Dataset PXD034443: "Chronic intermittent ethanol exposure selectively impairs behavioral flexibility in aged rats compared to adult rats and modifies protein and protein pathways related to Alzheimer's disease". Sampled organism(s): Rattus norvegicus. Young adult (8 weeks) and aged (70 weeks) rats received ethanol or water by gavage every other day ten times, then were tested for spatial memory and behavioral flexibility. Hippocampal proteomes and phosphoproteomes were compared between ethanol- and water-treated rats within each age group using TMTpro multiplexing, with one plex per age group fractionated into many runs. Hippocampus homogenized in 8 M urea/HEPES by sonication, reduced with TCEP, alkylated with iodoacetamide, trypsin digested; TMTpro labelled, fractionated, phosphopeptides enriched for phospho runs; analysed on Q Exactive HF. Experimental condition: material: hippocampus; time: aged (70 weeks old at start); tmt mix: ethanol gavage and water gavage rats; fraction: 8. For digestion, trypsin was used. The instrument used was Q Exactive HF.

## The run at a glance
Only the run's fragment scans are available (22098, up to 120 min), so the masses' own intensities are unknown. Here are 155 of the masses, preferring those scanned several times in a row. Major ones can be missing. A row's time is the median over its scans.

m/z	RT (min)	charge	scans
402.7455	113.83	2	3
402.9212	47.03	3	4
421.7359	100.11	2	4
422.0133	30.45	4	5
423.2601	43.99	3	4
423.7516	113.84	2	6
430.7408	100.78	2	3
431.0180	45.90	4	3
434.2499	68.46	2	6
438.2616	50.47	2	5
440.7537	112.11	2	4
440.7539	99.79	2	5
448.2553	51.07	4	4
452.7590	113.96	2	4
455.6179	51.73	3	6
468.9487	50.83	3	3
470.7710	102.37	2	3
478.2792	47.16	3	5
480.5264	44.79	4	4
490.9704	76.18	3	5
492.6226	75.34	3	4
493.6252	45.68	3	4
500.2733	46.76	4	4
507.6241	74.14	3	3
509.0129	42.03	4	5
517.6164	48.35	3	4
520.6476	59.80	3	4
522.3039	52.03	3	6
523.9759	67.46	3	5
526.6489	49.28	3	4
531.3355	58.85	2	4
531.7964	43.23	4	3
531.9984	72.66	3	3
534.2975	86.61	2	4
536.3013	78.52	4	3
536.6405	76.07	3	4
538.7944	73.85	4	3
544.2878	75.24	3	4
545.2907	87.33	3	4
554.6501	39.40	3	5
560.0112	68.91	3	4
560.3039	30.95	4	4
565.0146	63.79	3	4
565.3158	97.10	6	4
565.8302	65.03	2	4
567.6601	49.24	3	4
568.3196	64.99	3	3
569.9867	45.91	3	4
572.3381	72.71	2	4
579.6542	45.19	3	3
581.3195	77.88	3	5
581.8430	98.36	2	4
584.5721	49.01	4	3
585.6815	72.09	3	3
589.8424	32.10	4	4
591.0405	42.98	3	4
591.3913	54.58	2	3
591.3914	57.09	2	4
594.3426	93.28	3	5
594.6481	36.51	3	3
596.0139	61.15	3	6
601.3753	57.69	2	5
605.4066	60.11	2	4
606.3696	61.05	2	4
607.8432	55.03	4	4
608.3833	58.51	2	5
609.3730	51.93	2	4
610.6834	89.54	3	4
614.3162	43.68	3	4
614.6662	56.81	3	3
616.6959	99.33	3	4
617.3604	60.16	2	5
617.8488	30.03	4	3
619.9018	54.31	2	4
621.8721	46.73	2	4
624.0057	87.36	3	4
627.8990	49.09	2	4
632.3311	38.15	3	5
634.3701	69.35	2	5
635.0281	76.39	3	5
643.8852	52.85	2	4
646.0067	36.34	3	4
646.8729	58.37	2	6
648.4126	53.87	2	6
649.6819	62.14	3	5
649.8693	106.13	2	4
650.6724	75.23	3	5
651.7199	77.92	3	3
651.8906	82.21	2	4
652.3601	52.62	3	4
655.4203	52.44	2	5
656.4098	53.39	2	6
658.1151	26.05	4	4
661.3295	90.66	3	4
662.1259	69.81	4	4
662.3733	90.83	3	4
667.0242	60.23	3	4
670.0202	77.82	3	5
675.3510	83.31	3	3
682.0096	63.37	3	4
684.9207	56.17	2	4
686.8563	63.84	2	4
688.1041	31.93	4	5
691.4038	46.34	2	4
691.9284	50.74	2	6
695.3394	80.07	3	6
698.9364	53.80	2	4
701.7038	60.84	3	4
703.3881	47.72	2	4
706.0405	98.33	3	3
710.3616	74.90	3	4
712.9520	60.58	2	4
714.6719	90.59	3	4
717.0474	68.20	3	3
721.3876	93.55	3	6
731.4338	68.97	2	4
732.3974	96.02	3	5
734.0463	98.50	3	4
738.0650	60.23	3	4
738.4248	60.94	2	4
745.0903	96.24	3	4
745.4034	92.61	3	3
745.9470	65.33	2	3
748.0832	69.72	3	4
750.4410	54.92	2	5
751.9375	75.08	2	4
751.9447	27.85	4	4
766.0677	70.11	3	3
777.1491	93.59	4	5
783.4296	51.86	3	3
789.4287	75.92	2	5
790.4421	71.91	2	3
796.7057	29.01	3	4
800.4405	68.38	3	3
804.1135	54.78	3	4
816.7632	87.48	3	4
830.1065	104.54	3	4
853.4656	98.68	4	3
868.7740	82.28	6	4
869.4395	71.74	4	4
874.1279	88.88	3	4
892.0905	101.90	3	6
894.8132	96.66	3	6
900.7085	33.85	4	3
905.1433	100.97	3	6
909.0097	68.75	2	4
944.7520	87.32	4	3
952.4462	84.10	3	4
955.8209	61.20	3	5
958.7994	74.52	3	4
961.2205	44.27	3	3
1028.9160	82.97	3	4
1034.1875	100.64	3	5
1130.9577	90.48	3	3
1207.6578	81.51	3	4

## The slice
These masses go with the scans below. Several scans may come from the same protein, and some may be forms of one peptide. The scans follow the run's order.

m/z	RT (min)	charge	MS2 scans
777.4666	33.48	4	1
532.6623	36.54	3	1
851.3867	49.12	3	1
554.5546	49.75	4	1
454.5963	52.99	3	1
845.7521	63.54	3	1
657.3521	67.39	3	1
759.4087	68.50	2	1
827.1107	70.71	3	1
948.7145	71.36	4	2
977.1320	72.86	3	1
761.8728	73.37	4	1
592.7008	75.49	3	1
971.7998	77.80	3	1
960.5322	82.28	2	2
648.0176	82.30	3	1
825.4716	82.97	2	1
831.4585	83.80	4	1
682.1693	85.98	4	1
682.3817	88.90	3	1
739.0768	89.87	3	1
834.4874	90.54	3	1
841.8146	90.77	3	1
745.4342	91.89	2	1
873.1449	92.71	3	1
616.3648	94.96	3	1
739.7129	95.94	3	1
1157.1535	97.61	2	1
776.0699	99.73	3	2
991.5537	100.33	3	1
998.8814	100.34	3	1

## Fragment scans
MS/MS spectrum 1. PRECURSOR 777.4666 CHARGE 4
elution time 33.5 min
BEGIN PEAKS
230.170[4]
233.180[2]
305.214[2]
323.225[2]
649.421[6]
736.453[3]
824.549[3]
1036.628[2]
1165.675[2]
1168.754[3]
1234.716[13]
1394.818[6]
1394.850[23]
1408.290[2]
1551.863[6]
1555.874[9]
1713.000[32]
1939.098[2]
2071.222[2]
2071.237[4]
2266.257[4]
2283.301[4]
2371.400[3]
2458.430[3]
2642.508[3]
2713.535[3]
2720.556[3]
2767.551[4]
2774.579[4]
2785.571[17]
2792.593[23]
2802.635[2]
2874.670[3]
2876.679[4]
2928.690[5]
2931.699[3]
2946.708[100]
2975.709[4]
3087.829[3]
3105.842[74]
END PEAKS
Rank 1: [+304.2071]-SK[+304.2071]PDEK[+304.2071]DPEK[+304.2071]SPTK[+304.2071]
Conf.: 0.99
Lower-ranked matches: none
Fragment ions:
| m/z | ion |
|---|---|
| 649.42 | y3+ |
| 736.45 | y4+ |
| 1168.75 | y5+ |
| 1394.85 | y7+ |
| 2071.22 | y10+ |
| 2283.30 | y12+ |
| 824.55 | b2+ |
| 1036.63 | b4+ |
| 1165.68 | b5+ |
| 1713.00 | b7+ |
| 1939.10 | b9+ |
| 2371.40 | b10+ |
| 2458.43 | b11+ |
| 2266.26 | y12-NH3+ |
| 305.21 | cleaved tag |

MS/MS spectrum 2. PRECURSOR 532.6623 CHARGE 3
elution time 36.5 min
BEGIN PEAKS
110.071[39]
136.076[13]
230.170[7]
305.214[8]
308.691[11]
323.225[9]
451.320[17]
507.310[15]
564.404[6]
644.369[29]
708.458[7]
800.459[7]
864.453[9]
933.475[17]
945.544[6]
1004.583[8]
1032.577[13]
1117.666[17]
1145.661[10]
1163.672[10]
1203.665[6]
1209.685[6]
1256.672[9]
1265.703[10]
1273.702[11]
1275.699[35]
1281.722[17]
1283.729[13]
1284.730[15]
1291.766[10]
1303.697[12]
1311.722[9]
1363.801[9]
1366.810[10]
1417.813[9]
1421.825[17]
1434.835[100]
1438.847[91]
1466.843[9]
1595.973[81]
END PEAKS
Rank 1: [+304.2071]-RLENAGSLK[+304.2071]
Conf.: 0.90
Lower-ranked matches: none
Fragment ions:
| m/z | ion |
|---|---|
| 451.32 | y1+ |
| 564.40 | y2+ |
| 708.46 | y4+ |
| 945.54 | b6+ |
| 1032.58 | b7+ |
| 1145.66 | b8+ |
| 800.46 | b4-NH3+ |
| 1004.58 | a7+ |
| 1117.67 | a8+ |
| 1595.97 | precursor+ |
| 305.21 | cleaved tag |

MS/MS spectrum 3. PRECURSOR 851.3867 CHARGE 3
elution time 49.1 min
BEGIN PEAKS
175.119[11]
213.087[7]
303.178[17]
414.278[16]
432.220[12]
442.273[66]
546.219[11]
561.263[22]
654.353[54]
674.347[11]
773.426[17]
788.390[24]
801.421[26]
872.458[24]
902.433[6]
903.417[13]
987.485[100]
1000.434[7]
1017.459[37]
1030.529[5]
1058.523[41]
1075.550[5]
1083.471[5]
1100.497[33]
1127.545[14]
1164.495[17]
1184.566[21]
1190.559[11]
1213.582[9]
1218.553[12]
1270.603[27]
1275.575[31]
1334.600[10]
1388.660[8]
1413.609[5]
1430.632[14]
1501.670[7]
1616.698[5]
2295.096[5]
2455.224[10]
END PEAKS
Rank 1: [+304.2071]-HPDFADAC[+57.0215]GLM[+15.9949]NN[+0.9840]NIEEQR
Conf.: 0.70
Lower-ranked matches: [+304.2071]-HPDFADAC[+57.0215]GLM[+15.9949]N[+0.9840]NNIEEQR (0.25)
Fragment ions, assuming the first:
| m/z | ion |
|---|---|
| 175.12 | y1+ |
| 303.18 | y2+ |
| 432.22 | y3+ |
| 561.26 | y4+ |
| 674.35 | y5+ |
| 788.39 | y6+ |
| 903.42 | y7+ |
| 1017.46 | y8+ |
| 1164.50 | y9+ |
| 1334.60 | y11+ |
| 442.27 | b1+ |
| 654.35 | b3+ |
| 801.42 | b4+ |
| 872.46 | b5+ |
| 987.49 | b6+ |
| 1058.52 | b7+ |
| 1218.55 | b8+ |
| 1275.58 | b9+ |
| 1388.66 | b10+ |
| 1000.43 | y8-NH3+ |
| 1100.50 | y9-CH4SO+ |
| 1213.58 | y10-CH4SO+ |
| 1270.60 | y11-CH4SO+ |
| 1430.63 | y12-CH4SO+ |
| 1501.67 | y13-CH4SO+ |
| 1616.70 | y14-CH4SO+ |
| 414.28 | a1+ |
| 773.43 | a4+ |
| 1030.53 | a7+ |
| 1190.56 | a8+ |
| 213.09 | int. PD |
| 546.22 | int. PDFAD |

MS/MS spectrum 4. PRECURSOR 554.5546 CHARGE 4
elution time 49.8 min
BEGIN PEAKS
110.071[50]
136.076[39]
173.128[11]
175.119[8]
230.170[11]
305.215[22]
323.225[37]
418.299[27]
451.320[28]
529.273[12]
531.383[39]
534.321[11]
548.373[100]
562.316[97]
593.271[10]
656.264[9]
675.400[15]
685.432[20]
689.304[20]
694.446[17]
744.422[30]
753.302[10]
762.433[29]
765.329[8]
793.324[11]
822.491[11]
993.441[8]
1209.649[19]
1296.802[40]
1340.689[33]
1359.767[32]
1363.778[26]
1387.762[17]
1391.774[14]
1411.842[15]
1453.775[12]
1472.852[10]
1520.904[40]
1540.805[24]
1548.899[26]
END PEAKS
Rank 1: [+304.2071]-QEISIMNC[+57.0215]LHHPK[+304.2071]
Conf.: 0.99
Lower-ranked matches: none
Fragment ions:
| m/z | ion |
|---|---|
| 451.32 | y1+ |
| 548.37 | y2+ |
| 685.43 | y3+ |
| 822.49 | y4+ |
| 1209.65 | y7+ |
| 1340.69 | y8+ |
| 1453.78 | y9+ |
| 1540.81 | y10+ |
| 562.32 | b2+ |
| 675.40 | b3+ |
| 762.43 | b4+ |
| 744.42 | b4-H2O+ |
| 534.32 | a2+ |
| 110.07 | immonium H |
| 305.22 | cleaved tag |

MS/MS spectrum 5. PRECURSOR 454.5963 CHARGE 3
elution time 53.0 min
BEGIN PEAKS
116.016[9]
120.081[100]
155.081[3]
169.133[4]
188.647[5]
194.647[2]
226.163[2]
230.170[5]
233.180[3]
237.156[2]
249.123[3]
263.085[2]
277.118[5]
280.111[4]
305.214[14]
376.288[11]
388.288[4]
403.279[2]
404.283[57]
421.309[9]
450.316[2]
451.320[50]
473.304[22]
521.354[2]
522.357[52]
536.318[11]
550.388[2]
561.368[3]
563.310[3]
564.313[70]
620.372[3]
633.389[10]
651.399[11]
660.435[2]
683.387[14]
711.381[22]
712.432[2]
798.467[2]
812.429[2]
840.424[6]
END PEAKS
Rank 1: [+304.2071]-MAGFEAK[+304.2071]
Conf.: 0.95
Lower-ranked matches: none
Fragment ions:
| m/z | ion |
|---|---|
| 451.32 | y1+ |
| 226.16 | y1++ |
| 522.36 | y2+ |
| 651.40 | y3+ |
| 798.47 | y4+ |
| 564.31 | b3+ |
| 711.38 | b4+ |
| 840.42 | b5+ |
| 633.39 | y3-H2O+ |
| 536.32 | a3+ |
| 683.39 | a4+ |
| 812.43 | a5+ |
| 249.12 | int. FE-CO |
| 277.12 | int. FE |
| 120.08 | immonium F |
| 305.21 | cleaved tag |

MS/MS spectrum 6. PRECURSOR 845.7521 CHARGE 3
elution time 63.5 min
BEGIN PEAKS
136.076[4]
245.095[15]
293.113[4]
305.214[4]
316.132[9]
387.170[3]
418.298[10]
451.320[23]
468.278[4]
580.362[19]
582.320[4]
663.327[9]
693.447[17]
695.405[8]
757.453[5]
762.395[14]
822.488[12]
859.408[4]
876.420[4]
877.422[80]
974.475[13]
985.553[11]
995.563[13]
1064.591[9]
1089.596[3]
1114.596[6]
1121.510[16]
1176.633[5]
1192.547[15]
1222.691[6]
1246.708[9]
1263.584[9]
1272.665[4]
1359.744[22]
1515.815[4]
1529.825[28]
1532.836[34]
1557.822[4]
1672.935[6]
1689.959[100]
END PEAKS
Rank 1: [+304.2071]-NEDVDPM[+15.9949]AASAEYELEK[+304.2071]
Conf.: 0.99
Lower-ranked matches: none
Fragment ions:
| m/z | ion |
|---|---|
| 451.32 | y1+ |
| 580.36 | y2+ |
| 693.45 | y3+ |
| 822.49 | y4+ |
| 985.55 | y5+ |
| 1114.60 | y6+ |
| 1272.67 | y8+ |
| 663.33 | b3+ |
| 762.40 | b4+ |
| 877.42 | b5+ |
| 974.48 | b6+ |
| 1121.51 | b7+ |
| 1192.55 | b8+ |
| 1263.58 | b9+ |
| 859.41 | b5-H2O+ |
| 245.10 | int. PM[+15.9949] |
| 293.11 | int. EY |
| 316.13 | int. PM[+15.9949]A |
| 387.17 | int. PM[+15.9949]AA |
| 136.08 | immonium Y |
| 305.21 | cleaved tag |

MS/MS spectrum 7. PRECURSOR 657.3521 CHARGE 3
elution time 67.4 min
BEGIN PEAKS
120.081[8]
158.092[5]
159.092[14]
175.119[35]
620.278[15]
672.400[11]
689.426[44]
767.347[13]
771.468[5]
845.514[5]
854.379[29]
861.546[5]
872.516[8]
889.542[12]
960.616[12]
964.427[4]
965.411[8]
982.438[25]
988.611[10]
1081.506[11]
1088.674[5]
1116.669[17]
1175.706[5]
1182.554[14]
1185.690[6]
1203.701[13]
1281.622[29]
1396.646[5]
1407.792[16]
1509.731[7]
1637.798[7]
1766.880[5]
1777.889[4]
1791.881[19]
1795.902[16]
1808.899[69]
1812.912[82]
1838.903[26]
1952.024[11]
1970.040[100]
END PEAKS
Rank 1: [+304.2071]-RLDVTVQSFGWSDR
Conf.: 0.99
Lower-ranked matches: none
Fragment ions:
| m/z | ion |
|---|---|
| 175.12 | y1+ |
| 620.28 | y5+ |
| 767.35 | y6+ |
| 854.38 | y7+ |
| 982.44 | y8+ |
| 1081.51 | y9+ |
| 1182.55 | y10+ |
| 1281.62 | y11+ |
| 1396.65 | y12+ |
| 1509.73 | y13+ |
| 689.43 | b3+ |
| 889.54 | b5+ |
| 988.61 | b6+ |
| 1116.67 | b7+ |
| 1203.70 | b8+ |
| 1407.79 | b10+ |
| 158.09 | y1-NH3+ |
| 964.43 | y8-H2O+ |
| 965.41 | y8-NH3+ |
| 672.40 | b3-NH3+ |
| 771.47 | b4-NH3+ |
| 872.52 | b5-NH3+ |
| 1185.69 | b8-H2O+ |
| 861.55 | a5+ |
| 960.62 | a6+ |
| 1088.67 | a7+ |
| 1175.71 | a8+ |
| 1970.04 | precursor+ |
| 120.08 | immonium F |
| 159.09 | immonium W |

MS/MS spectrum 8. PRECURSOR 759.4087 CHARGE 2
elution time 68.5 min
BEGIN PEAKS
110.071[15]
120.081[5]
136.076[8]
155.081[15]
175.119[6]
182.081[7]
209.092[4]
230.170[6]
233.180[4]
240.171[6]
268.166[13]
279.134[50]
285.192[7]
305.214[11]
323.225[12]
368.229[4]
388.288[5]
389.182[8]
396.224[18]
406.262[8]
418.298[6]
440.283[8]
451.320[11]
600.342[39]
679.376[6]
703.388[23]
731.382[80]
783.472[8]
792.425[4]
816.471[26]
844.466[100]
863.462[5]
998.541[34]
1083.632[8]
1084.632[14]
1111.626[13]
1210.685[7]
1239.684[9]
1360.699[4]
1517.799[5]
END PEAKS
Rank 1: [+304.2071]-THGMLPGLQPY
Conf.: 0.99
Lower-ranked matches: none
Fragment ions:
| m/z | ion |
|---|---|
| 182.08 | y1+ |
| 279.13 | y2+ |
| 406.26 | b1+ |
| 600.34 | b3+ |
| 731.38 | b4+ |
| 844.47 | b5+ |
| 998.54 | b7+ |
| 1111.63 | b8+ |
| 1239.68 | b9+ |
| 389.18 | y3-H2O+ |
| 703.39 | a4+ |
| 816.47 | a5+ |
| 1083.63 | a8+ |
| 155.08 | int. PG |
| 268.17 | int. LPG |
| 396.22 | int. PGLQ |
| 110.07 | immonium H |
| 136.08 | immonium Y |
| 305.21 | cleaved tag |

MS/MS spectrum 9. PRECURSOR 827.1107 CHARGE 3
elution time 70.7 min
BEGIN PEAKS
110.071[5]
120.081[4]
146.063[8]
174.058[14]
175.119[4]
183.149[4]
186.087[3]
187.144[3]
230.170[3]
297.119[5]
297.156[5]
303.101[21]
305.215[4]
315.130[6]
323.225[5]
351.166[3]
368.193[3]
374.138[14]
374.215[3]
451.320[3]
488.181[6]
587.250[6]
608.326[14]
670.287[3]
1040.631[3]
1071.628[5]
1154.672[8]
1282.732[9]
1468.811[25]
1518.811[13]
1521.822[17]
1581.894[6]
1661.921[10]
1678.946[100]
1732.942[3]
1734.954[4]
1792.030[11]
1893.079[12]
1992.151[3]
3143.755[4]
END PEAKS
Rank 1: [+42.0106]-MEANVTIPIWQNK[+304.2071]PHGAAR
Conf.: 0.99
Lower-ranked matches: none
Fragment ions:
| m/z | ion |
|---|---|
| 175.12 | y1+ |
| 374.22 | y4+ |
| 608.33 | y6+ |
| 1040.63 | y7+ |
| 1154.67 | y8+ |
| 1282.73 | y9+ |
| 1468.81 | y10+ |
| 1581.89 | y11+ |
| 1678.95 | y12+ |
| 1792.03 | y13+ |
| 1893.08 | y14+ |
| 1992.15 | y15+ |
| 174.06 | b1+ |
| 303.10 | b2+ |
| 374.14 | b3+ |
| 488.18 | b4+ |
| 587.25 | b5+ |
| 1661.92 | y12-NH3+ |
| 670.29 | b6-H2O+ |
| 146.06 | a1+ |
| 186.09 | int. AN |
| 297.12 | int. EAN-H2O |
| 315.13 | int. EAN |
| 1071.63 | int. PIWQNK[+304.2071] |
| 110.07 | immonium H |
| 305.22 | cleaved tag |

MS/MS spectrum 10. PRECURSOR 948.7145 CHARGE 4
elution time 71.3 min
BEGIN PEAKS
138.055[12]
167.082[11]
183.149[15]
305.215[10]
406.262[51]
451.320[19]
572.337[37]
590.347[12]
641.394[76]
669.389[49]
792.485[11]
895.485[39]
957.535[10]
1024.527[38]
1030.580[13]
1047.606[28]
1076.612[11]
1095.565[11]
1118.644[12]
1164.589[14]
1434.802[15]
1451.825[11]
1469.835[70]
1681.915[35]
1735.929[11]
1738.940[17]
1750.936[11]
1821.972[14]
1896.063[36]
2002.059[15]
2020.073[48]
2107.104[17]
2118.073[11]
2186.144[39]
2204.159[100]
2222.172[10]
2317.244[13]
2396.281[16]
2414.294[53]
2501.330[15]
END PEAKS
Rank 1: no reliable match

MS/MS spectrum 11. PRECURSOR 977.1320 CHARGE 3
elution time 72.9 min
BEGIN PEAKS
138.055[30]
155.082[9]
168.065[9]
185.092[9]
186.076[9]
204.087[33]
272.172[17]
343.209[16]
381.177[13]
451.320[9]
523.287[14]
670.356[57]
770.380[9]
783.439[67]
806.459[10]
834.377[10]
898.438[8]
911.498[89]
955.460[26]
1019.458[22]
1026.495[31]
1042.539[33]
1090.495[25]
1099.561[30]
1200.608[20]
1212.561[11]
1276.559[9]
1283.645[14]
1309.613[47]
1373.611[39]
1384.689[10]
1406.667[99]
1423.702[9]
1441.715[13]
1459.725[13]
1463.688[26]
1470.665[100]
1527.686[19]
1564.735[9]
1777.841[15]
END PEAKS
Rank 1: [+304.2071]-SMFLQMGTTTGPPGEAGGASGM[+15.9949]AEAPR
Conf.: 0.99
Lower-ranked matches: none
Fragment ions:
| m/z | ion |
|---|---|
| 272.17 | y2+ |
| 343.21 | y3+ |
| 834.38 | y8+ |
| 1019.46 | y11+ |
| 1090.50 | y12+ |
| 1276.56 | y14+ |
| 1373.61 | y15+ |
| 1470.67 | y16+ |
| 1527.69 | y17+ |
| 523.29 | b2+ |
| 670.36 | b3+ |
| 783.44 | b4+ |
| 911.50 | b5+ |
| 1042.54 | b6+ |
| 1099.56 | b7+ |
| 1200.61 | b8+ |
| 1459.73 | b11+ |
| 770.38 | y8-CH4SO+ |
| 898.44 | y10-CH4SO+ |
| 955.46 | y11-CH4SO+ |
| 1026.50 | y12-CH4SO+ |
| 1212.56 | y14-CH4SO+ |
| 1309.61 | y15-CH4SO+ |
| 1406.67 | y16-CH4SO+ |
| 1463.69 | y17-CH4SO+ |
| 1564.74 | y18-CH4SO+ |
| 1283.65 | b9-H2O+ |
| 1384.69 | b10-H2O+ |
| 1441.72 | b11-H2O+ |
| 155.08 | int. GP |
| 381.18 | int. PPGE |

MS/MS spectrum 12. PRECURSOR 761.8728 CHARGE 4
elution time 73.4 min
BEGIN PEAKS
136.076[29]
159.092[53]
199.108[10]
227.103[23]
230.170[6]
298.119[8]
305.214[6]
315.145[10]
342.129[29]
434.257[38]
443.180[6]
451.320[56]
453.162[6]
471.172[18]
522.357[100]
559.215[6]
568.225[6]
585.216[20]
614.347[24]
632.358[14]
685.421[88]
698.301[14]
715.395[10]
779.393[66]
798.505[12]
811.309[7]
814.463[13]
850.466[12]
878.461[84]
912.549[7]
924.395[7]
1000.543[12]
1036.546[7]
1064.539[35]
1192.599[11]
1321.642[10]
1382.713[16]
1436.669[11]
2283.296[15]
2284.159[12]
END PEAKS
Rank 1: [+304.2071]-EPTM[+15.9949]VWQEDPEPEDENLYAK[+304.2071]
Conf.: 0.99
Lower-ranked matches: none
Fragment ions:
| m/z | ion |
|---|---|
| 451.32 | y1+ |
| 522.36 | y2+ |
| 685.42 | y3+ |
| 798.51 | y4+ |
| 912.55 | y5+ |
| 1382.71 | y9+ |
| 434.26 | b1+ |
| 632.36 | b3+ |
| 779.39 | b4+ |
| 878.46 | b5+ |
| 1064.54 | b6+ |
| 1192.60 | b7+ |
| 1321.64 | b8+ |
| 1436.67 | b9+ |
| 614.35 | b3-H2O+ |
| 715.40 | b4-CH4SO+ |
| 814.46 | b5-CH4SO+ |
| 1000.54 | b6-CH4SO+ |
| 850.47 | a5+ |
| 1036.55 | a6+ |
| 199.11 | int. PT |
| 227.10 | int. PE |
| 315.15 | int. WQ |
| 342.13 | int. EDP |
| 471.17 | int. EDPE |
| 559.22 | int. WQED |
| 568.23 | int. PEPED |
| 585.22 | int. PEDEN |
| 698.30 | int. PEDENL |
| 136.08 | immonium Y |
| 159.09 | immonium W |
| 305.21 | cleaved tag |

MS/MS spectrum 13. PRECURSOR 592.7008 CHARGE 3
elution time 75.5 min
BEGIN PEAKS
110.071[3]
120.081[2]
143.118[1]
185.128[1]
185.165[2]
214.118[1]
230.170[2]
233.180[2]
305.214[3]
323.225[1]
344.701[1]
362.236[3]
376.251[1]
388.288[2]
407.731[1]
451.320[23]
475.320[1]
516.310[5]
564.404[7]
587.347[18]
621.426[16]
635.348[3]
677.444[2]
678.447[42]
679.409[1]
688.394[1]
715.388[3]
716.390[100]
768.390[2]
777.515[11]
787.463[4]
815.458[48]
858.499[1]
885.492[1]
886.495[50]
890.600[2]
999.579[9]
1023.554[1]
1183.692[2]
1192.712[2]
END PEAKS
Rank 1: [+304.2071]-GPGAEVALVGGLK[+304.2071]
Conf.: 0.99
Lower-ranked matches: none
Fragment ions:
| m/z | ion |
|---|---|
| 451.32 | y1+ |
| 564.40 | y2+ |
| 621.43 | y3+ |
| 678.45 | y4+ |
| 777.52 | y5+ |
| 890.60 | y6+ |
| 362.24 | b1+ |
| 516.31 | b3+ |
| 587.35 | b4+ |
| 716.39 | b5+ |
| 815.46 | b6+ |
| 886.50 | b7+ |
| 999.58 | b8+ |
| 688.39 | a5+ |
| 787.46 | a6+ |
| 858.50 | a7+ |
| 185.13 | int. AL |
| 214.12 | int. VGG |
| 305.21 | cleaved tag |

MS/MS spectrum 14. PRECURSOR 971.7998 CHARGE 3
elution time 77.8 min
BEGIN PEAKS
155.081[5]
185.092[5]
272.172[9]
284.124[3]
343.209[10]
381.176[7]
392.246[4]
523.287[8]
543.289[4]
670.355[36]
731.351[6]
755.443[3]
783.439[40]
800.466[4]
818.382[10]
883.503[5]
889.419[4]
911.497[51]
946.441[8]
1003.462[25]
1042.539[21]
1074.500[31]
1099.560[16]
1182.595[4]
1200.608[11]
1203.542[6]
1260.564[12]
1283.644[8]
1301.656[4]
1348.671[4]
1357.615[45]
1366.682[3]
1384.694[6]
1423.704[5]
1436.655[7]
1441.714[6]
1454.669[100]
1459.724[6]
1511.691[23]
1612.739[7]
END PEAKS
Compared with scan 11, this peptide measures about 16.00 Da lighter. The peaks in common include scan 11's b4+, b5+, b6+, b7+, b8+, b11+, y2+ and y3+. Shifted by that mass: that scan's y8+ to 818.38, y11+ to 1003.46, y12+ to 1074.50, y14+ to 1260.56, y15+ to 1357.62.
Rank 1: [+304.2071]-SMFLQMGTTTGPPGEAGGASGMAEAPR
Conf.: 0.99
Lower-ranked matches: none
Fragment ions:
| m/z | ion |
|---|---|
| 272.17 | y2+ |
| 343.21 | y3+ |
| 543.29 | y5+ |
| 731.35 | y7+ |
| 818.38 | y8+ |
| 889.42 | y9+ |
| 946.44 | y10+ |
| 1003.46 | y11+ |
| 1074.50 | y12+ |
| 1203.54 | y13+ |
| 1260.56 | y14+ |
| 1357.62 | y15+ |
| 1454.67 | y16+ |
| 1511.69 | y17+ |
| 1612.74 | y18+ |
| 392.25 | b1+ |
| 523.29 | b2+ |
| 670.36 | b3+ |
| 783.44 | b4+ |
| 911.50 | b5+ |
| 1042.54 | b6+ |
| 1099.56 | b7+ |
| 1200.61 | b8+ |
| 1301.66 | b9+ |
| 1459.72 | b11+ |
| 1436.66 | y16-H2O+ |
| 1182.60 | b8-H2O+ |
| 1283.64 | b9-H2O+ |
| 1384.69 | b10-H2O+ |
| 1441.71 | b11-H2O+ |
| 755.44 | a4+ |
| 883.50 | a5+ |
| 155.08 | int. GP |
| 284.12 | int. PGE |
| 381.18 | int. PPGE |

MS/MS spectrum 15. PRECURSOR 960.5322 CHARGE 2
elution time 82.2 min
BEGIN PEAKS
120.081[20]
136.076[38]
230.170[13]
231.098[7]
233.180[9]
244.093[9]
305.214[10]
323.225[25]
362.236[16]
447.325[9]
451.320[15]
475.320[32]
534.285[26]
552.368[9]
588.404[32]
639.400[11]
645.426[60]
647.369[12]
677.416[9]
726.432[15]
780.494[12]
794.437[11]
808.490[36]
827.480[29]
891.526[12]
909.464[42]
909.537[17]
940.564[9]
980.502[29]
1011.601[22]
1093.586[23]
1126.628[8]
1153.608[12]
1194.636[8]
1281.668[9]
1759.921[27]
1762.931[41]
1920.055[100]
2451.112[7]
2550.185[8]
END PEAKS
Rank 1: [+304.2071]-GGDLFDAITSSTK[+304.2071]
Conf.: 0.95
Lower-ranked matches: none
Fragment ions:
| m/z | ion |
|---|---|
| 451.32 | y1+ |
| 552.37 | y2+ |
| 639.40 | y3+ |
| 726.43 | y4+ |
| 827.48 | y5+ |
| 940.56 | y6+ |
| 1011.60 | y7+ |
| 1126.63 | y8+ |
| 362.24 | b1+ |
| 534.29 | b3+ |
| 647.37 | b4+ |
| 794.44 | b5+ |
| 909.46 | b6+ |
| 980.50 | b7+ |
| 1093.59 | b8+ |
| 1194.64 | b9+ |
| 1281.67 | b10+ |
| 1920.06 | precursor+ |
| 120.08 | immonium F |
| 305.21 | cleaved tag |

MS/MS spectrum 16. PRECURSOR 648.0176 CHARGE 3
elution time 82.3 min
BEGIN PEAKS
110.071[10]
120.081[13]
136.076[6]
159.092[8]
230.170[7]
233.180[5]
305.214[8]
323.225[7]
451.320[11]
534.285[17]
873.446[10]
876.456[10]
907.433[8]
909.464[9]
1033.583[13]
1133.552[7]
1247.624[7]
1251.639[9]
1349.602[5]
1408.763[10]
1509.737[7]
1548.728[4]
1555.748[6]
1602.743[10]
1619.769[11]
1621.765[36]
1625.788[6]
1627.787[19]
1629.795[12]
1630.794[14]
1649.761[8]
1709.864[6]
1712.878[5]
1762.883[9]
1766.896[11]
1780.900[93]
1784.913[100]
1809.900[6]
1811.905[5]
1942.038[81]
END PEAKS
Rank 1: not identified

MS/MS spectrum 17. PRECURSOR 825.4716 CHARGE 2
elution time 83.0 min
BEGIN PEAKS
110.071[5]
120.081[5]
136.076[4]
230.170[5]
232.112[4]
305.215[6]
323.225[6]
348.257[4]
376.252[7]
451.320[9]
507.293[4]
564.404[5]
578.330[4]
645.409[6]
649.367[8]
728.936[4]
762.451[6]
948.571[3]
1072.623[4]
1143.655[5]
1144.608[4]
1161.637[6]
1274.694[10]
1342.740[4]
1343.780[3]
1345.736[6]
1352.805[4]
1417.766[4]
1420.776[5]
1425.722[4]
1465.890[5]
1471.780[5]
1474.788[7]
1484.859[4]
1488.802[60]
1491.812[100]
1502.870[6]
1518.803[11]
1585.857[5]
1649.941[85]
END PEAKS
Rank 1: [+304.2071]-AMAAINERPIIF
Conf.: 0.99
Lower-ranked matches: none
Fragment ions:
| m/z | ion |
|---|---|
| 645.41 | y5+ |
| 1072.62 | y9+ |
| 1143.66 | y10+ |
| 1274.69 | y11+ |
| 376.25 | b1+ |
| 507.29 | b2+ |
| 578.33 | b3+ |
| 649.37 | b4+ |
| 762.45 | b5+ |
| 1161.64 | b8+ |
| 1484.86 | b11+ |
| 1144.61 | b8-NH3+ |
| 348.26 | a1+ |
| 1649.94 | precursor+ |
| 120.08 | immonium F |
| 305.22 | cleaved tag |

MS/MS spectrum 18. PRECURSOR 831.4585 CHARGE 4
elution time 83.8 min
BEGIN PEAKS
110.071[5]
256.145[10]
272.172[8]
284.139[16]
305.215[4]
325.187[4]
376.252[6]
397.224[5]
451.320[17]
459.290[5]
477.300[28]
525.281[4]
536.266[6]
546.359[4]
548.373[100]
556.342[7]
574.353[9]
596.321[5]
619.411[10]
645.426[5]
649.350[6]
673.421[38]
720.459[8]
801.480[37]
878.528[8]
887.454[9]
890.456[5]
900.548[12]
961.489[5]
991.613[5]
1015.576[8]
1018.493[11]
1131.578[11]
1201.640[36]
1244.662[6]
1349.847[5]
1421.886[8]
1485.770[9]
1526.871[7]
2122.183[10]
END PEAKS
Rank 1: [+304.2071]-ATPVQVDGEPWIQAPGHMIISATAPK[+304.2071]
Conf.: 0.99
Lower-ranked matches: none
Fragment ions:
| m/z | ion |
|---|---|
| 451.32 | y1+ |
| 548.37 | y2+ |
| 619.41 | y3+ |
| 720.46 | y4+ |
| 878.53 | y6+ |
| 991.61 | y7+ |
| 1526.87 | y12+ |
| 2122.18 | y17+ |
| 376.25 | b1+ |
| 477.30 | b2+ |
| 574.35 | b3+ |
| 673.42 | b4+ |
| 801.48 | b5+ |
| 900.55 | b6+ |
| 1015.58 | b7+ |
| 1201.64 | b9+ |
| 459.29 | b2-H2O+ |
| 556.34 | b3-H2O+ |
| 546.36 | a3+ |
| 645.43 | a4+ |
| 256.15 | int. PW-CO |
| 284.14 | int. PW |
| 325.19 | int. PVQ |
| 397.22 | int. PWI |
| 525.28 | int. PWIQ |
| 536.27 | int. PGHMI |
| 596.32 | int. PWIQA |
| 649.35 | int. PGHMII |
| 110.07 | immonium H |
| 305.22 | cleaved tag |

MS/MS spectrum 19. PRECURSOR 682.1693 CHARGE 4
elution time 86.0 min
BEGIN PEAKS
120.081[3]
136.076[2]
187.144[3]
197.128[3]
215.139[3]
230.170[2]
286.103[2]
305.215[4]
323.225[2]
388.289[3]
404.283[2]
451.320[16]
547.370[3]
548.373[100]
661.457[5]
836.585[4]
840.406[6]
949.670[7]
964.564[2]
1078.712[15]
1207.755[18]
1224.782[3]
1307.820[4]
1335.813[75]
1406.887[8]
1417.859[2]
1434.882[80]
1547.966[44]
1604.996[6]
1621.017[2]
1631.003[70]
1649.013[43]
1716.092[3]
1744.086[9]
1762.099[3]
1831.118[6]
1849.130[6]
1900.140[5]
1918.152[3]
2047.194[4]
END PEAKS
Rank 1: [+304.2071]-VK[+304.2071]LEEQVLTISSEIPK[+304.2071]
Conf.: 0.99
Lower-ranked matches: none
Fragment ions:
| m/z | ion |
|---|---|
| 451.32 | y1+ |
| 548.37 | y2+ |
| 661.46 | y3+ |
| 964.56 | y6+ |
| 404.28 | b1+ |
| 836.59 | b2+ |
| 949.67 | b3+ |
| 1078.71 | b4+ |
| 1207.76 | b5+ |
| 1335.81 | b6+ |
| 1434.88 | b7+ |
| 1547.97 | b8+ |
| 1649.01 | b9+ |
| 1762.10 | b10+ |
| 1849.13 | b11+ |
| 1417.86 | b7-NH3+ |
| 1631.00 | b9-H2O+ |
| 1744.09 | b10-H2O+ |
| 1831.12 | b11-H2O+ |
| 1918.15 | b12-H2O+ |
| 2047.19 | b13-H2O+ |
| 1307.82 | a6+ |
| 1406.89 | a7+ |
| 1621.02 | a9+ |
| 187.14 | int. LT-CO |
| 197.13 | int. LT-H2O |
| 215.14 | int. LT |
| 305.22 | cleaved tag |

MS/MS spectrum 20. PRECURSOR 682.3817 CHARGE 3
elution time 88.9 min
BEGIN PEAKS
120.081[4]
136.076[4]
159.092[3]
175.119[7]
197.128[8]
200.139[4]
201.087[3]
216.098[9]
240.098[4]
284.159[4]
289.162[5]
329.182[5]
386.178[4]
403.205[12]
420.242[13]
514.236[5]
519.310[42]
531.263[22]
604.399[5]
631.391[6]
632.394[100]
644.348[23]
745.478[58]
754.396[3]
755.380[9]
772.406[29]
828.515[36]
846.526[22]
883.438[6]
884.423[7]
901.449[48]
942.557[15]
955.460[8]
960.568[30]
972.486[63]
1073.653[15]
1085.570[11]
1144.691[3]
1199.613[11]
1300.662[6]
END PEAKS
Rank 1: [+304.2071]-DVILTNLAEQLQNNR
Conf.: 0.99
Lower-ranked matches: none
Fragment ions:
| m/z | ion |
|---|---|
| 175.12 | y1+ |
| 289.16 | y2+ |
| 403.21 | y3+ |
| 531.26 | y4+ |
| 644.35 | y5+ |
| 772.41 | y6+ |
| 901.45 | y7+ |
| 972.49 | y8+ |
| 1085.57 | y9+ |
| 1199.61 | y10+ |
| 1300.66 | y11+ |
| 420.24 | b1+ |
| 519.31 | b2+ |
| 632.39 | b3+ |
| 745.48 | b4+ |
| 846.53 | b5+ |
| 960.57 | b6+ |
| 1073.65 | b7+ |
| 1144.69 | b8+ |
| 386.18 | y3-NH3+ |
| 514.24 | y4-NH3+ |
| 755.38 | y6-NH3+ |
| 883.44 | y7-H2O+ |
| 884.42 | y7-NH3+ |
| 955.46 | y8-NH3+ |
| 828.52 | b5-H2O+ |
| 942.56 | b6-H2O+ |
| 604.40 | a3+ |
| 201.09 | int. AE |
| 216.10 | int. TN |
| 329.18 | int. LTN |

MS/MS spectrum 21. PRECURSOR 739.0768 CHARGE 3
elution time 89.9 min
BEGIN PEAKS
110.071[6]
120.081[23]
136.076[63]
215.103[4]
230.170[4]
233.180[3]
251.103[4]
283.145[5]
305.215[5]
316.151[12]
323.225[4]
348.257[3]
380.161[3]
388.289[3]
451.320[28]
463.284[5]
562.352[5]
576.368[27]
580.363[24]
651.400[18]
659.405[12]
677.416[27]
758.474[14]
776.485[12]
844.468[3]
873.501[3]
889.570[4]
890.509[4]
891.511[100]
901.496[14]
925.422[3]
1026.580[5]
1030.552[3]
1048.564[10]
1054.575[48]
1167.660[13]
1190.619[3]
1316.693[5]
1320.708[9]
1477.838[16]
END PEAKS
Rank 1: [+304.2071]-SAITVDYIFYSAEK[+304.2071]
Conf.: 0.99
Lower-ranked matches: none
Fragment ions:
| m/z | ion |
|---|---|
| 451.32 | y1+ |
| 580.36 | y2+ |
| 651.40 | y3+ |
| 901.50 | y5+ |
| 1048.56 | y6+ |
| 463.28 | b2+ |
| 576.37 | b3+ |
| 677.42 | b4+ |
| 776.49 | b5+ |
| 891.51 | b6+ |
| 1054.58 | b7+ |
| 1167.66 | b8+ |
| 562.35 | y2-H2O+ |
| 1030.55 | y6-H2O+ |
| 659.41 | b4-H2O+ |
| 758.47 | b5-H2O+ |
| 873.50 | b6-H2O+ |
| 1026.58 | a7+ |
| 215.10 | int. VD |
| 251.10 | int. YS |
| 316.15 | int. TVD |
| 120.08 | immonium F |
| 136.08 | immonium Y |
| 305.22 | cleaved tag |

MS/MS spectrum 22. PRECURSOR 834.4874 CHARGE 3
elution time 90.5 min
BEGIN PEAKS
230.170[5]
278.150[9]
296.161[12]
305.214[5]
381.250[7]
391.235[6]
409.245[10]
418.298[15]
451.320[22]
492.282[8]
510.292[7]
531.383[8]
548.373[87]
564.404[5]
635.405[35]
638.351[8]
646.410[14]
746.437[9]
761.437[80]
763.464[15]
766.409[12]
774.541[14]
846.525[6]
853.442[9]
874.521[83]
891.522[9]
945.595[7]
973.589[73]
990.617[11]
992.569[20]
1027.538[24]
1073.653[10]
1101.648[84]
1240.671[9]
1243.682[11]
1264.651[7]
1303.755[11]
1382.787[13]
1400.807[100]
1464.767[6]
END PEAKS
Rank 1: [+304.2071]-LLDDLVQPPTITQQSPK[+304.2071]
Conf.: 0.99
Lower-ranked matches: none
Fragment ions:
| m/z | ion |
|---|---|
| 451.32 | y1+ |
| 548.37 | y2+ |
| 635.41 | y3+ |
| 763.46 | y4+ |
| 891.52 | y5+ |
| 992.57 | y6+ |
| 1303.76 | y9+ |
| 1400.81 | y10+ |
| 418.30 | b1+ |
| 531.38 | b2+ |
| 646.41 | b3+ |
| 761.44 | b4+ |
| 874.52 | b5+ |
| 973.59 | b6+ |
| 1101.65 | b7+ |
| 746.44 | y4-NH3+ |
| 1382.79 | y10-H2O+ |
| 846.53 | a5+ |
| 945.60 | a6+ |
| 1073.65 | a7+ |
| 278.15 | int. PPT-H2O |
| 296.16 | int. PPT |
| 409.25 | int. PPTI |
| 510.29 | int. PPTIT |
| 638.35 | int. PPTITQ |
| 305.21 | cleaved tag |

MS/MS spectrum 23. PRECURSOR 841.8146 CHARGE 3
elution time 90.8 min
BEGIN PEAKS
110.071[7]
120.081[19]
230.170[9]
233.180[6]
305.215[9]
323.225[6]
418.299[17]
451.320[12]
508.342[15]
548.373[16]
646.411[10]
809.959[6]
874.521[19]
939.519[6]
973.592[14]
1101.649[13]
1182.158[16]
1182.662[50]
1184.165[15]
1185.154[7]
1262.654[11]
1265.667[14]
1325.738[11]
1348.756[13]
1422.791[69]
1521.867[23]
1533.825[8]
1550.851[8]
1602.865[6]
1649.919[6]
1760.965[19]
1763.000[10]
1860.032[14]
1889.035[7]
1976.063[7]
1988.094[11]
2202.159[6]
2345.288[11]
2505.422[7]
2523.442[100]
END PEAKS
Rank 1: unassigned

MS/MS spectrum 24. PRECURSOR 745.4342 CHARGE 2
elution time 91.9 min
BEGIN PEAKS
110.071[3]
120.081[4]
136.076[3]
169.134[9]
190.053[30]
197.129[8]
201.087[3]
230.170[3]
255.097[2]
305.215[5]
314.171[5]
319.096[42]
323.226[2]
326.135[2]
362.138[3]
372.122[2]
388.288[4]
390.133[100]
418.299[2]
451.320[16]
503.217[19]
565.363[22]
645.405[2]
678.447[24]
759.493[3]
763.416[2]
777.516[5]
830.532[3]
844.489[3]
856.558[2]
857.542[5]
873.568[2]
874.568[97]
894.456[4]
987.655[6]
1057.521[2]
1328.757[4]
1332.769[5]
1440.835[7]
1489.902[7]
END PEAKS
Rank 1: [+42.0106]-M[+15.9949]EALIPVINK[+304.2071]
Conf.: 0.99
Lower-ranked matches: none
Fragment ions:
| m/z | ion |
|---|---|
| 451.32 | y1+ |
| 565.36 | y2+ |
| 678.45 | y3+ |
| 777.52 | y4+ |
| 874.57 | y5+ |
| 987.66 | y6+ |
| 190.05 | b1+ |
| 319.10 | b2+ |
| 390.13 | b3+ |
| 503.22 | b4+ |
| 857.54 | y5-NH3+ |
| 255.10 | b2-CH4SO+ |
| 326.14 | b3-CH4SO+ |
| 372.12 | b3-H2O+ |
| 362.14 | a3+ |
| 169.13 | int. PV-CO |
| 197.13 | int. PV |
| 201.09 | int. EA |
| 314.17 | int. EAL |
| 305.22 | cleaved tag |

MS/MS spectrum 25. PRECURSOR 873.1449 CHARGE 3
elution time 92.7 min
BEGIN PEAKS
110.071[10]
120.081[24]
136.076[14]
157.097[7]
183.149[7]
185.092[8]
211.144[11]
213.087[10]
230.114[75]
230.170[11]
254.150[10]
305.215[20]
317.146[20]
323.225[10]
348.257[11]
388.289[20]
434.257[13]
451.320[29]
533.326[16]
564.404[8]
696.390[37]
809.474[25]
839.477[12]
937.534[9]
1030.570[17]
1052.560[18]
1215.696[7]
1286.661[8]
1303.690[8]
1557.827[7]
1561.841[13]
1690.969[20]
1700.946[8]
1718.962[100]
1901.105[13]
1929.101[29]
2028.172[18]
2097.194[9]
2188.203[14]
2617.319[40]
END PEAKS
Rank 1: [+304.2071]-EVYLQDSFK[+304.2071]PLVC[+57.0215]ISPN
Conf.: 0.99
Lower-ranked matches: none
Fragment ions:
| m/z | ion |
|---|---|
| 230.11 | y2+ |
| 317.15 | y3+ |
| 434.26 | b1+ |
| 533.33 | b2+ |
| 696.39 | b3+ |
| 809.47 | b4+ |
| 937.53 | b5+ |
| 1052.56 | b6+ |
| 1286.66 | b8+ |
| 1718.96 | b9+ |
| 1929.10 | b11+ |
| 2028.17 | b12+ |
| 2188.20 | b13+ |
| 213.09 | y2-NH3+ |
| 1700.95 | b9-H2O+ |
| 1690.97 | a9+ |
| 1901.11 | a11+ |
| 157.10 | int. SP-CO |
| 183.15 | int. PL-CO |
| 185.09 | int. SP |
| 211.14 | int. PL |
| 120.08 | immonium F |
| 136.08 | immonium Y |
| 305.22 | cleaved tag |

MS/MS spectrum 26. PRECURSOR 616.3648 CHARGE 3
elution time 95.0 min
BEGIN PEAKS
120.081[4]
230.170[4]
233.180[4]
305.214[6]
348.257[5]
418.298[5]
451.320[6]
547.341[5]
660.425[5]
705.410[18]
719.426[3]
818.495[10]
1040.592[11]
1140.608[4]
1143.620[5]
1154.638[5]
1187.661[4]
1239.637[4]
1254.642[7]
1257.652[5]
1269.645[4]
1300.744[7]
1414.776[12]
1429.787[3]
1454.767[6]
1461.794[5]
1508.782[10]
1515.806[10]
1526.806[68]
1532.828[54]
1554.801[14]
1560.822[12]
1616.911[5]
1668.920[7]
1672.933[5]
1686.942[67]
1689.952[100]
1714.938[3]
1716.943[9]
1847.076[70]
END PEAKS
Rank 1: [+304.2071]-LELFPVELEK[+304.2071] with a sodium ion in place of a proton (+21.982 Da) (unlocalised)
Conf.: 0.40
Lower-ranked matches: none
Fragment ions:
| m/z | ion |
|---|---|
| 451.32 | y1+ |
| 1040.59 | y6+ |
| 1187.66 | y7+ |
| 1300.74 | y8+ |
| 1429.79 | y9+ |
| 418.30 | b1+ |
| 547.34 | b2+ |
| 660.43 | b3+ |
| 1154.64 | b7+ |
| 1847.08 | precursor+ |
| 120.08 | immonium F |
| 305.21 | cleaved tag |

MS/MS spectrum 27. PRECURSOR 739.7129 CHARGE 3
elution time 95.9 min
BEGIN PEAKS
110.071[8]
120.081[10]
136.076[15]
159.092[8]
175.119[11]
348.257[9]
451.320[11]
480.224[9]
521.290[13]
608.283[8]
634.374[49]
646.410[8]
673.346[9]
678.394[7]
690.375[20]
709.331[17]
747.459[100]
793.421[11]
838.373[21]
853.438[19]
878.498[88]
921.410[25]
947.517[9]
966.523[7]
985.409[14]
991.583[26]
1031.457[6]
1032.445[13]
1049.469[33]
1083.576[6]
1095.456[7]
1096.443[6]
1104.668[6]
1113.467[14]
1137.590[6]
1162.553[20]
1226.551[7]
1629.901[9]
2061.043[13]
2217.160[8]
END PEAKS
Rank 1: [+304.2071]-SELLMIIQM[+15.9949]ETQSSMR
Conf.: 0.99
Lower-ranked matches: none
Fragment ions:
| m/z | ion |
|---|---|
| 175.12 | y1+ |
| 480.22 | y4+ |
| 608.28 | y5+ |
| 709.33 | y6+ |
| 838.37 | y7+ |
| 985.41 | y8+ |
| 1113.47 | y9+ |
| 1226.55 | y10+ |
| 521.29 | b2+ |
| 634.37 | b3+ |
| 747.46 | b4+ |
| 878.50 | b5+ |
| 991.58 | b6+ |
| 1104.67 | b7+ |
| 921.41 | y8-CH4SO+ |
| 1049.47 | y9-CH4SO+ |
| 1095.46 | y9-H2O+ |
| 1096.44 | y9-NH3+ |
| 1162.55 | y10-CH4SO+ |

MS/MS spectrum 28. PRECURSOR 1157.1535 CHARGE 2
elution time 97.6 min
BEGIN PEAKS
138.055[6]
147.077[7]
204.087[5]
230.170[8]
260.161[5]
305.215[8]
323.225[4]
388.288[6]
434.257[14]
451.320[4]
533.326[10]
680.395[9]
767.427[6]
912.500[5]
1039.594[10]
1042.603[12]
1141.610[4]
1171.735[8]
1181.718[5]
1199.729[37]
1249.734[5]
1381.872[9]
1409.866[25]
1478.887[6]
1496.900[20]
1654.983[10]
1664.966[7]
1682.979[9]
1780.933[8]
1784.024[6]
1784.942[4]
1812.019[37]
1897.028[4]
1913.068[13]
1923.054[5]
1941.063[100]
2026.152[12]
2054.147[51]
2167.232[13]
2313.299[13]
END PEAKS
Rank 1: [+304.2071]-EVFSK[+304.2071]PISWEELLQ
Conf.: 0.99
Lower-ranked matches: none
Fragment ions:
| m/z | ion |
|---|---|
| 147.08 | y1+ |
| 260.16 | y2+ |
| 434.26 | b1+ |
| 533.33 | b2+ |
| 680.40 | b3+ |
| 767.43 | b4+ |
| 1199.73 | b5+ |
| 1409.87 | b7+ |
| 1496.90 | b8+ |
| 1682.98 | b9+ |
| 1812.02 | b10+ |
| 1941.06 | b11+ |
| 2054.15 | b12+ |
| 2167.23 | b13+ |
| 1181.72 | b5-H2O+ |
| 1478.89 | b8-H2O+ |
| 1664.97 | b9-H2O+ |
| 1923.05 | b11-H2O+ |
| 1171.74 | a5+ |
| 1381.87 | a7+ |
| 1654.98 | a9+ |
| 1784.02 | a10+ |
| 1913.07 | a11+ |
| 2026.15 | a12+ |
| 2313.30 | precursor+ |
| 305.22 | cleaved tag |

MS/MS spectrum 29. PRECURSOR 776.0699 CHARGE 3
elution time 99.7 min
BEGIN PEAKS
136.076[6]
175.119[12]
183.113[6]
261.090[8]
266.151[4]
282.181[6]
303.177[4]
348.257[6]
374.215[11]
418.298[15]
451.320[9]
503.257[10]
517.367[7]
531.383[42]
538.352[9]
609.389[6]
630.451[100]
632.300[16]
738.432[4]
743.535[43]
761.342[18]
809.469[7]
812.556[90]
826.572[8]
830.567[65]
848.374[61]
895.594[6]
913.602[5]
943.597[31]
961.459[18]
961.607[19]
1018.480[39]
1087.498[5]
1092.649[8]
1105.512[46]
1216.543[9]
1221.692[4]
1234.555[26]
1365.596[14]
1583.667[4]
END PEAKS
Rank 1: [+304.2071]-LIVISMMESGLSEEEAQR
Conf.: 0.99
Lower-ranked matches: none
Fragment ions:
| m/z | ion |
|---|---|
| 175.12 | y1+ |
| 303.18 | y2+ |
| 374.22 | y3+ |
| 503.26 | y4+ |
| 632.30 | y5+ |
| 761.34 | y6+ |
| 848.37 | y7+ |
| 961.46 | y8+ |
| 1018.48 | y9+ |
| 1105.51 | y10+ |
| 1234.56 | y11+ |
| 1365.60 | y12+ |
| 1583.67 | y14+ |
| 418.30 | b1+ |
| 531.38 | b2+ |
| 630.45 | b3+ |
| 743.54 | b4+ |
| 830.57 | b5+ |
| 961.61 | b6+ |
| 1092.65 | b7+ |
| 1221.69 | b8+ |
| 1087.50 | y10-H2O+ |
| 1216.54 | y11-H2O+ |
| 812.56 | b5-H2O+ |
| 943.60 | b6-H2O+ |
| 261.09 | int. ME |

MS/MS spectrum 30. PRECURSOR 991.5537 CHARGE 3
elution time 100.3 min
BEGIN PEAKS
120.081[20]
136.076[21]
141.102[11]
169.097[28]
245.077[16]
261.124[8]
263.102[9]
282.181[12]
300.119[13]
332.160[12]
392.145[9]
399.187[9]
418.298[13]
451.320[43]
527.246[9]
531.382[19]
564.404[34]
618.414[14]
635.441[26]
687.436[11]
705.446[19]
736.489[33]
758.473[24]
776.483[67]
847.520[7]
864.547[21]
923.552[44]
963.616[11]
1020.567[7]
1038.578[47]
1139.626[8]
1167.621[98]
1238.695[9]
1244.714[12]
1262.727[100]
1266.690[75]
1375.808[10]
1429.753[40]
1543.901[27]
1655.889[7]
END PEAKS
Rank 1: [+304.2071]-LLSSAFDEVYPALPSDVQTAIK[+304.2071]
Conf.: 0.99
Lower-ranked matches: none
Fragment ions:
| m/z | ion |
|---|---|
| 451.32 | y1+ |
| 564.40 | y2+ |
| 635.44 | y3+ |
| 736.49 | y4+ |
| 864.55 | y5+ |
| 963.62 | y6+ |
| 1262.73 | y9+ |
| 1375.81 | y10+ |
| 1543.90 | y12+ |
| 418.30 | b1+ |
| 531.38 | b2+ |
| 618.41 | b3+ |
| 705.45 | b4+ |
| 776.48 | b5+ |
| 923.55 | b6+ |
| 1038.58 | b7+ |
| 1167.62 | b8+ |
| 1266.69 | b9+ |
| 1429.75 | b10+ |
| 847.52 | y5-NH3+ |
| 1244.71 | y9-H2O+ |
| 687.44 | b4-H2O+ |
| 758.47 | b5-H2O+ |
| 1020.57 | b7-H2O+ |
| 1139.63 | a8+ |
| 1238.70 | a9+ |
| 141.10 | int. PA-CO |
| 169.10 | int. PA |
| 245.08 | int. DE |
| 261.12 | int. YP |
| 263.10 | int. FD |
| 282.18 | int. PAL |
| 300.12 | int. PSD |
| 332.16 | int. YPA |
| 392.15 | int. FDE |
| 399.19 | int. PSDV |
| 527.25 | int. PSDVQ |
| 120.08 | immonium F |
| 136.08 | immonium Y |

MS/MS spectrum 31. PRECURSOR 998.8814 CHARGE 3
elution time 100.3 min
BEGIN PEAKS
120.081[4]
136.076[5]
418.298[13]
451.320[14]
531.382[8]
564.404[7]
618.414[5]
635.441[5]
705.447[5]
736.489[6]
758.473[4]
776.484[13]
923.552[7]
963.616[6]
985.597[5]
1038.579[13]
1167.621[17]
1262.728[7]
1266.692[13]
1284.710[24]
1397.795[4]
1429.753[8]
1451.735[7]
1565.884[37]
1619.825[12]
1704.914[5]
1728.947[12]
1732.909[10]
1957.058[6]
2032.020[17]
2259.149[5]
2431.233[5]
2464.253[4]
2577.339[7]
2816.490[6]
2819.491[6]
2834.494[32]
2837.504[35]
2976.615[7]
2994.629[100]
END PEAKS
Against scan 30, the neutral mass is about 21.98 Da heavier. The peaks in common include that scan's b8+, b9+, b10+, y1+, y2+, y3+, y4+ and y6+. Moved by the same mass: scan 30's y9+ to 1284.71, y10+ to 1397.80, y12+ to 1565.88.
Rank 1: [+304.2071]-LLSSAFDEVYPALPSDVQTAIK[+304.2071] and a sodium ion in place of a proton (+21.982 Da), position not fixed by the fragments
Conf.: 0.90
Lower-ranked matches: none
Fragment ions:
| m/z | ion |
|---|---|
| 451.32 | y1+ |
| 564.40 | y2+ |
| 635.44 | y3+ |
| 736.49 | y4+ |
| 963.62 | y6+ |
| 1284.71 | y9+ |
| 1397.80 | y10+ |
| 1565.88 | y12+ |
| 1728.95 | y13+ |
| 1957.06 | y15+ |
| 2464.25 | y20+ |
| 2577.34 | y21+ |
| 418.30 | b1+ |
| 531.38 | b2+ |
| 618.41 | b3+ |
| 705.45 | b4+ |
| 776.48 | b5+ |
| 923.55 | b6+ |
| 1038.58 | b7+ |
| 1167.62 | b8+ |
| 1266.69 | b9+ |
| 1429.75 | b10+ |
| 2032.02 | b16+ |
| 2259.15 | b18+ |
| 2431.23 | b20+ |
| 758.47 | b5-H2O+ |
| 2994.63 | precursor+ |
| 120.08 | immonium F |
| 136.08 | immonium Y |

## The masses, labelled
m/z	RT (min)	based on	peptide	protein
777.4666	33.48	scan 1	[+304.2071]-SK[+304.2071]PDEK[+304.2071]DPEK[+304.2071]SPTK[+304.2071]	Hectd4
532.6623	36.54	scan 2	[+304.2071]-RLENAGSLK[+304.2071]	Mylk
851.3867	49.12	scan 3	[+304.2071]-HPDFADAC[+57.0215]GLM[+15.9949]NN[+0.9840]NIEEQR (site uncertain)	Dnm1l
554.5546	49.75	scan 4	[+304.2071]-QEISIMNC[+57.0215]LHHPK[+304.2071]	Mylk
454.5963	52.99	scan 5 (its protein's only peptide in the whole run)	[+304.2071]-MAGFEAK[+304.2071]	Psmb7 (rests on one peptide)
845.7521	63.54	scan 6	[+304.2071]-NEDVDPM[+15.9949]AASAEYELEK[+304.2071]	Ppp1r9b
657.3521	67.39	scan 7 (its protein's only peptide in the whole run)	[+304.2071]-RLDVTVQSFGWSDR	Fam98a (rests on one peptide)
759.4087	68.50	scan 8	[+304.2071]-THGMLPGLQPY	Nrcam
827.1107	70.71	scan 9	[+42.0106]-MEANVTIPIWQNK[+304.2071]PHGAAR	Mtfr1l
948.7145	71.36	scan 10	unlabelled	-
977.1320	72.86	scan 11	[+304.2071]-SMFLQMGTTTGPPGEAGGASGM[+15.9949]AEAPR	Ppp1r9b
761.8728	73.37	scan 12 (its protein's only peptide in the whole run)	[+304.2071]-EPTM[+15.9949]VWQEDPEPEDENLYAK[+304.2071]	Ndufb11 (rests on one peptide)
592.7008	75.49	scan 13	[+304.2071]-GPGAEVALVGGLK[+304.2071]	Angel2
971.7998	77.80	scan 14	[+304.2071]-SMFLQMGTTTGPPGEAGGASGMAEAPR	Ppp1r9b
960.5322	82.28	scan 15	[+304.2071]-GGDLFDAITSSTK[+304.2071]	Dclk2
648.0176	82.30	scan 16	unlabelled	-
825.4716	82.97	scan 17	[+304.2071]-AMAAINERPIIF	Me2
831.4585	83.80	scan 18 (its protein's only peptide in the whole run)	[+304.2071]-ATPVQVDGEPWIQAPGHMIISATAPK[+304.2071]	Dgkq (rests on one peptide)
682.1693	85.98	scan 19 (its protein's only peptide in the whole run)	[+304.2071]-VK[+304.2071]LEEQVLTISSEIPK[+304.2071]	Rint1 (rests on one peptide)
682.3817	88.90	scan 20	[+304.2071]-DVILTNLAEQLQNNR	Hectd4
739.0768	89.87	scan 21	[+304.2071]-SAITVDYIFYSAEK[+304.2071]	Angel2
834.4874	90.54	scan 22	[+304.2071]-LLDDLVQPPTITQQSPK[+304.2071]	Nrcam
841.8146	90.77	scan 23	unlabelled	-
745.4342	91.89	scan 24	[+42.0106]-M[+15.9949]EALIPVINK[+304.2071]	Dnm1l
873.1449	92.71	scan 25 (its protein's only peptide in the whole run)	[+304.2071]-EVYLQDSFK[+304.2071]PLVC[+57.0215]ISPN	Prkag1 (rests on one peptide)
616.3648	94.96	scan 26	[+304.2071]-LELFPVELEK[+304.2071] + a sodium ion in place of a proton (+21.982 Da) (site open) (only a guess)	Ppp1r9b (or a close relative), if the peptide is right
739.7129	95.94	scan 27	[+304.2071]-SELLMIIQM[+15.9949]ETQSSMR	Ipo5
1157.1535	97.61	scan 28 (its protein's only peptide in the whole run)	[+304.2071]-EVFSK[+304.2071]PISWEELLQ	Strip1 (rests on one peptide)
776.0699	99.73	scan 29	[+304.2071]-LIVISMMESGLSEEEAQR	Me2
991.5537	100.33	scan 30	[+304.2071]-LLSSAFDEVYPALPSDVQTAIK[+304.2071]	Ipo5
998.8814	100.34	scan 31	[+304.2071]-LLSSAFDEVYPALPSDVQTAIK[+304.2071] with a sodium ion in place of a proton (+21.982 Da) (unlocalised)	Ipo5

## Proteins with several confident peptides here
- Scans 1 and 20: 2 peptides of HECT domain E3 ubiquitin protein ligase 4 (Hectd4, A0A8I5ZZM0). These scans cover residues 893-907 and 3896-3909 of its 4506 residues.
- Scans 2 and 4: 2 peptides of Myosin light chain kinase, smooth muscle (Mylk, D3ZFU9). These scans cover residues 1551-1563 and 1654-1662 of its 1961 residues.
- Scans 3 and 24: 2 peptides of Dynamin-1-like protein (Dnm1l, O35303). These scans cover residues 1-10 and 511-529 of its 755 residues.
- Scans 6, 11 and 14: 2 peptides of Neurabin-2 (Ppp1r9b, O35274). These scans cover residues 59-85 and 471-487 of its 817 residues. Scan 26 may belong here too.
- Scans 8 and 22: 2 peptides of Neuronal cell adhesion molecule (Nrcam, P97686). These scans cover residues 38-54 and 911-921 of its 1214 residues.
- Scans 13 and 21: 2 peptides of Angel homolog 2 (Angel2, F1LT13). These scans cover residues 474-487 and 493-505 of its 544 residues.
- Scans 17 and 29: 2 peptides of Malic enzyme (Me2, A0A0G2K502). These scans cover residues 336-353 and 420-431 of its 598 residues.
- Scans 27, 30 and 31: 2 peptides of Importin 5 (Ipo5, A0ABK0LAL4). These scans cover residues 214-251 of its 1242 residues.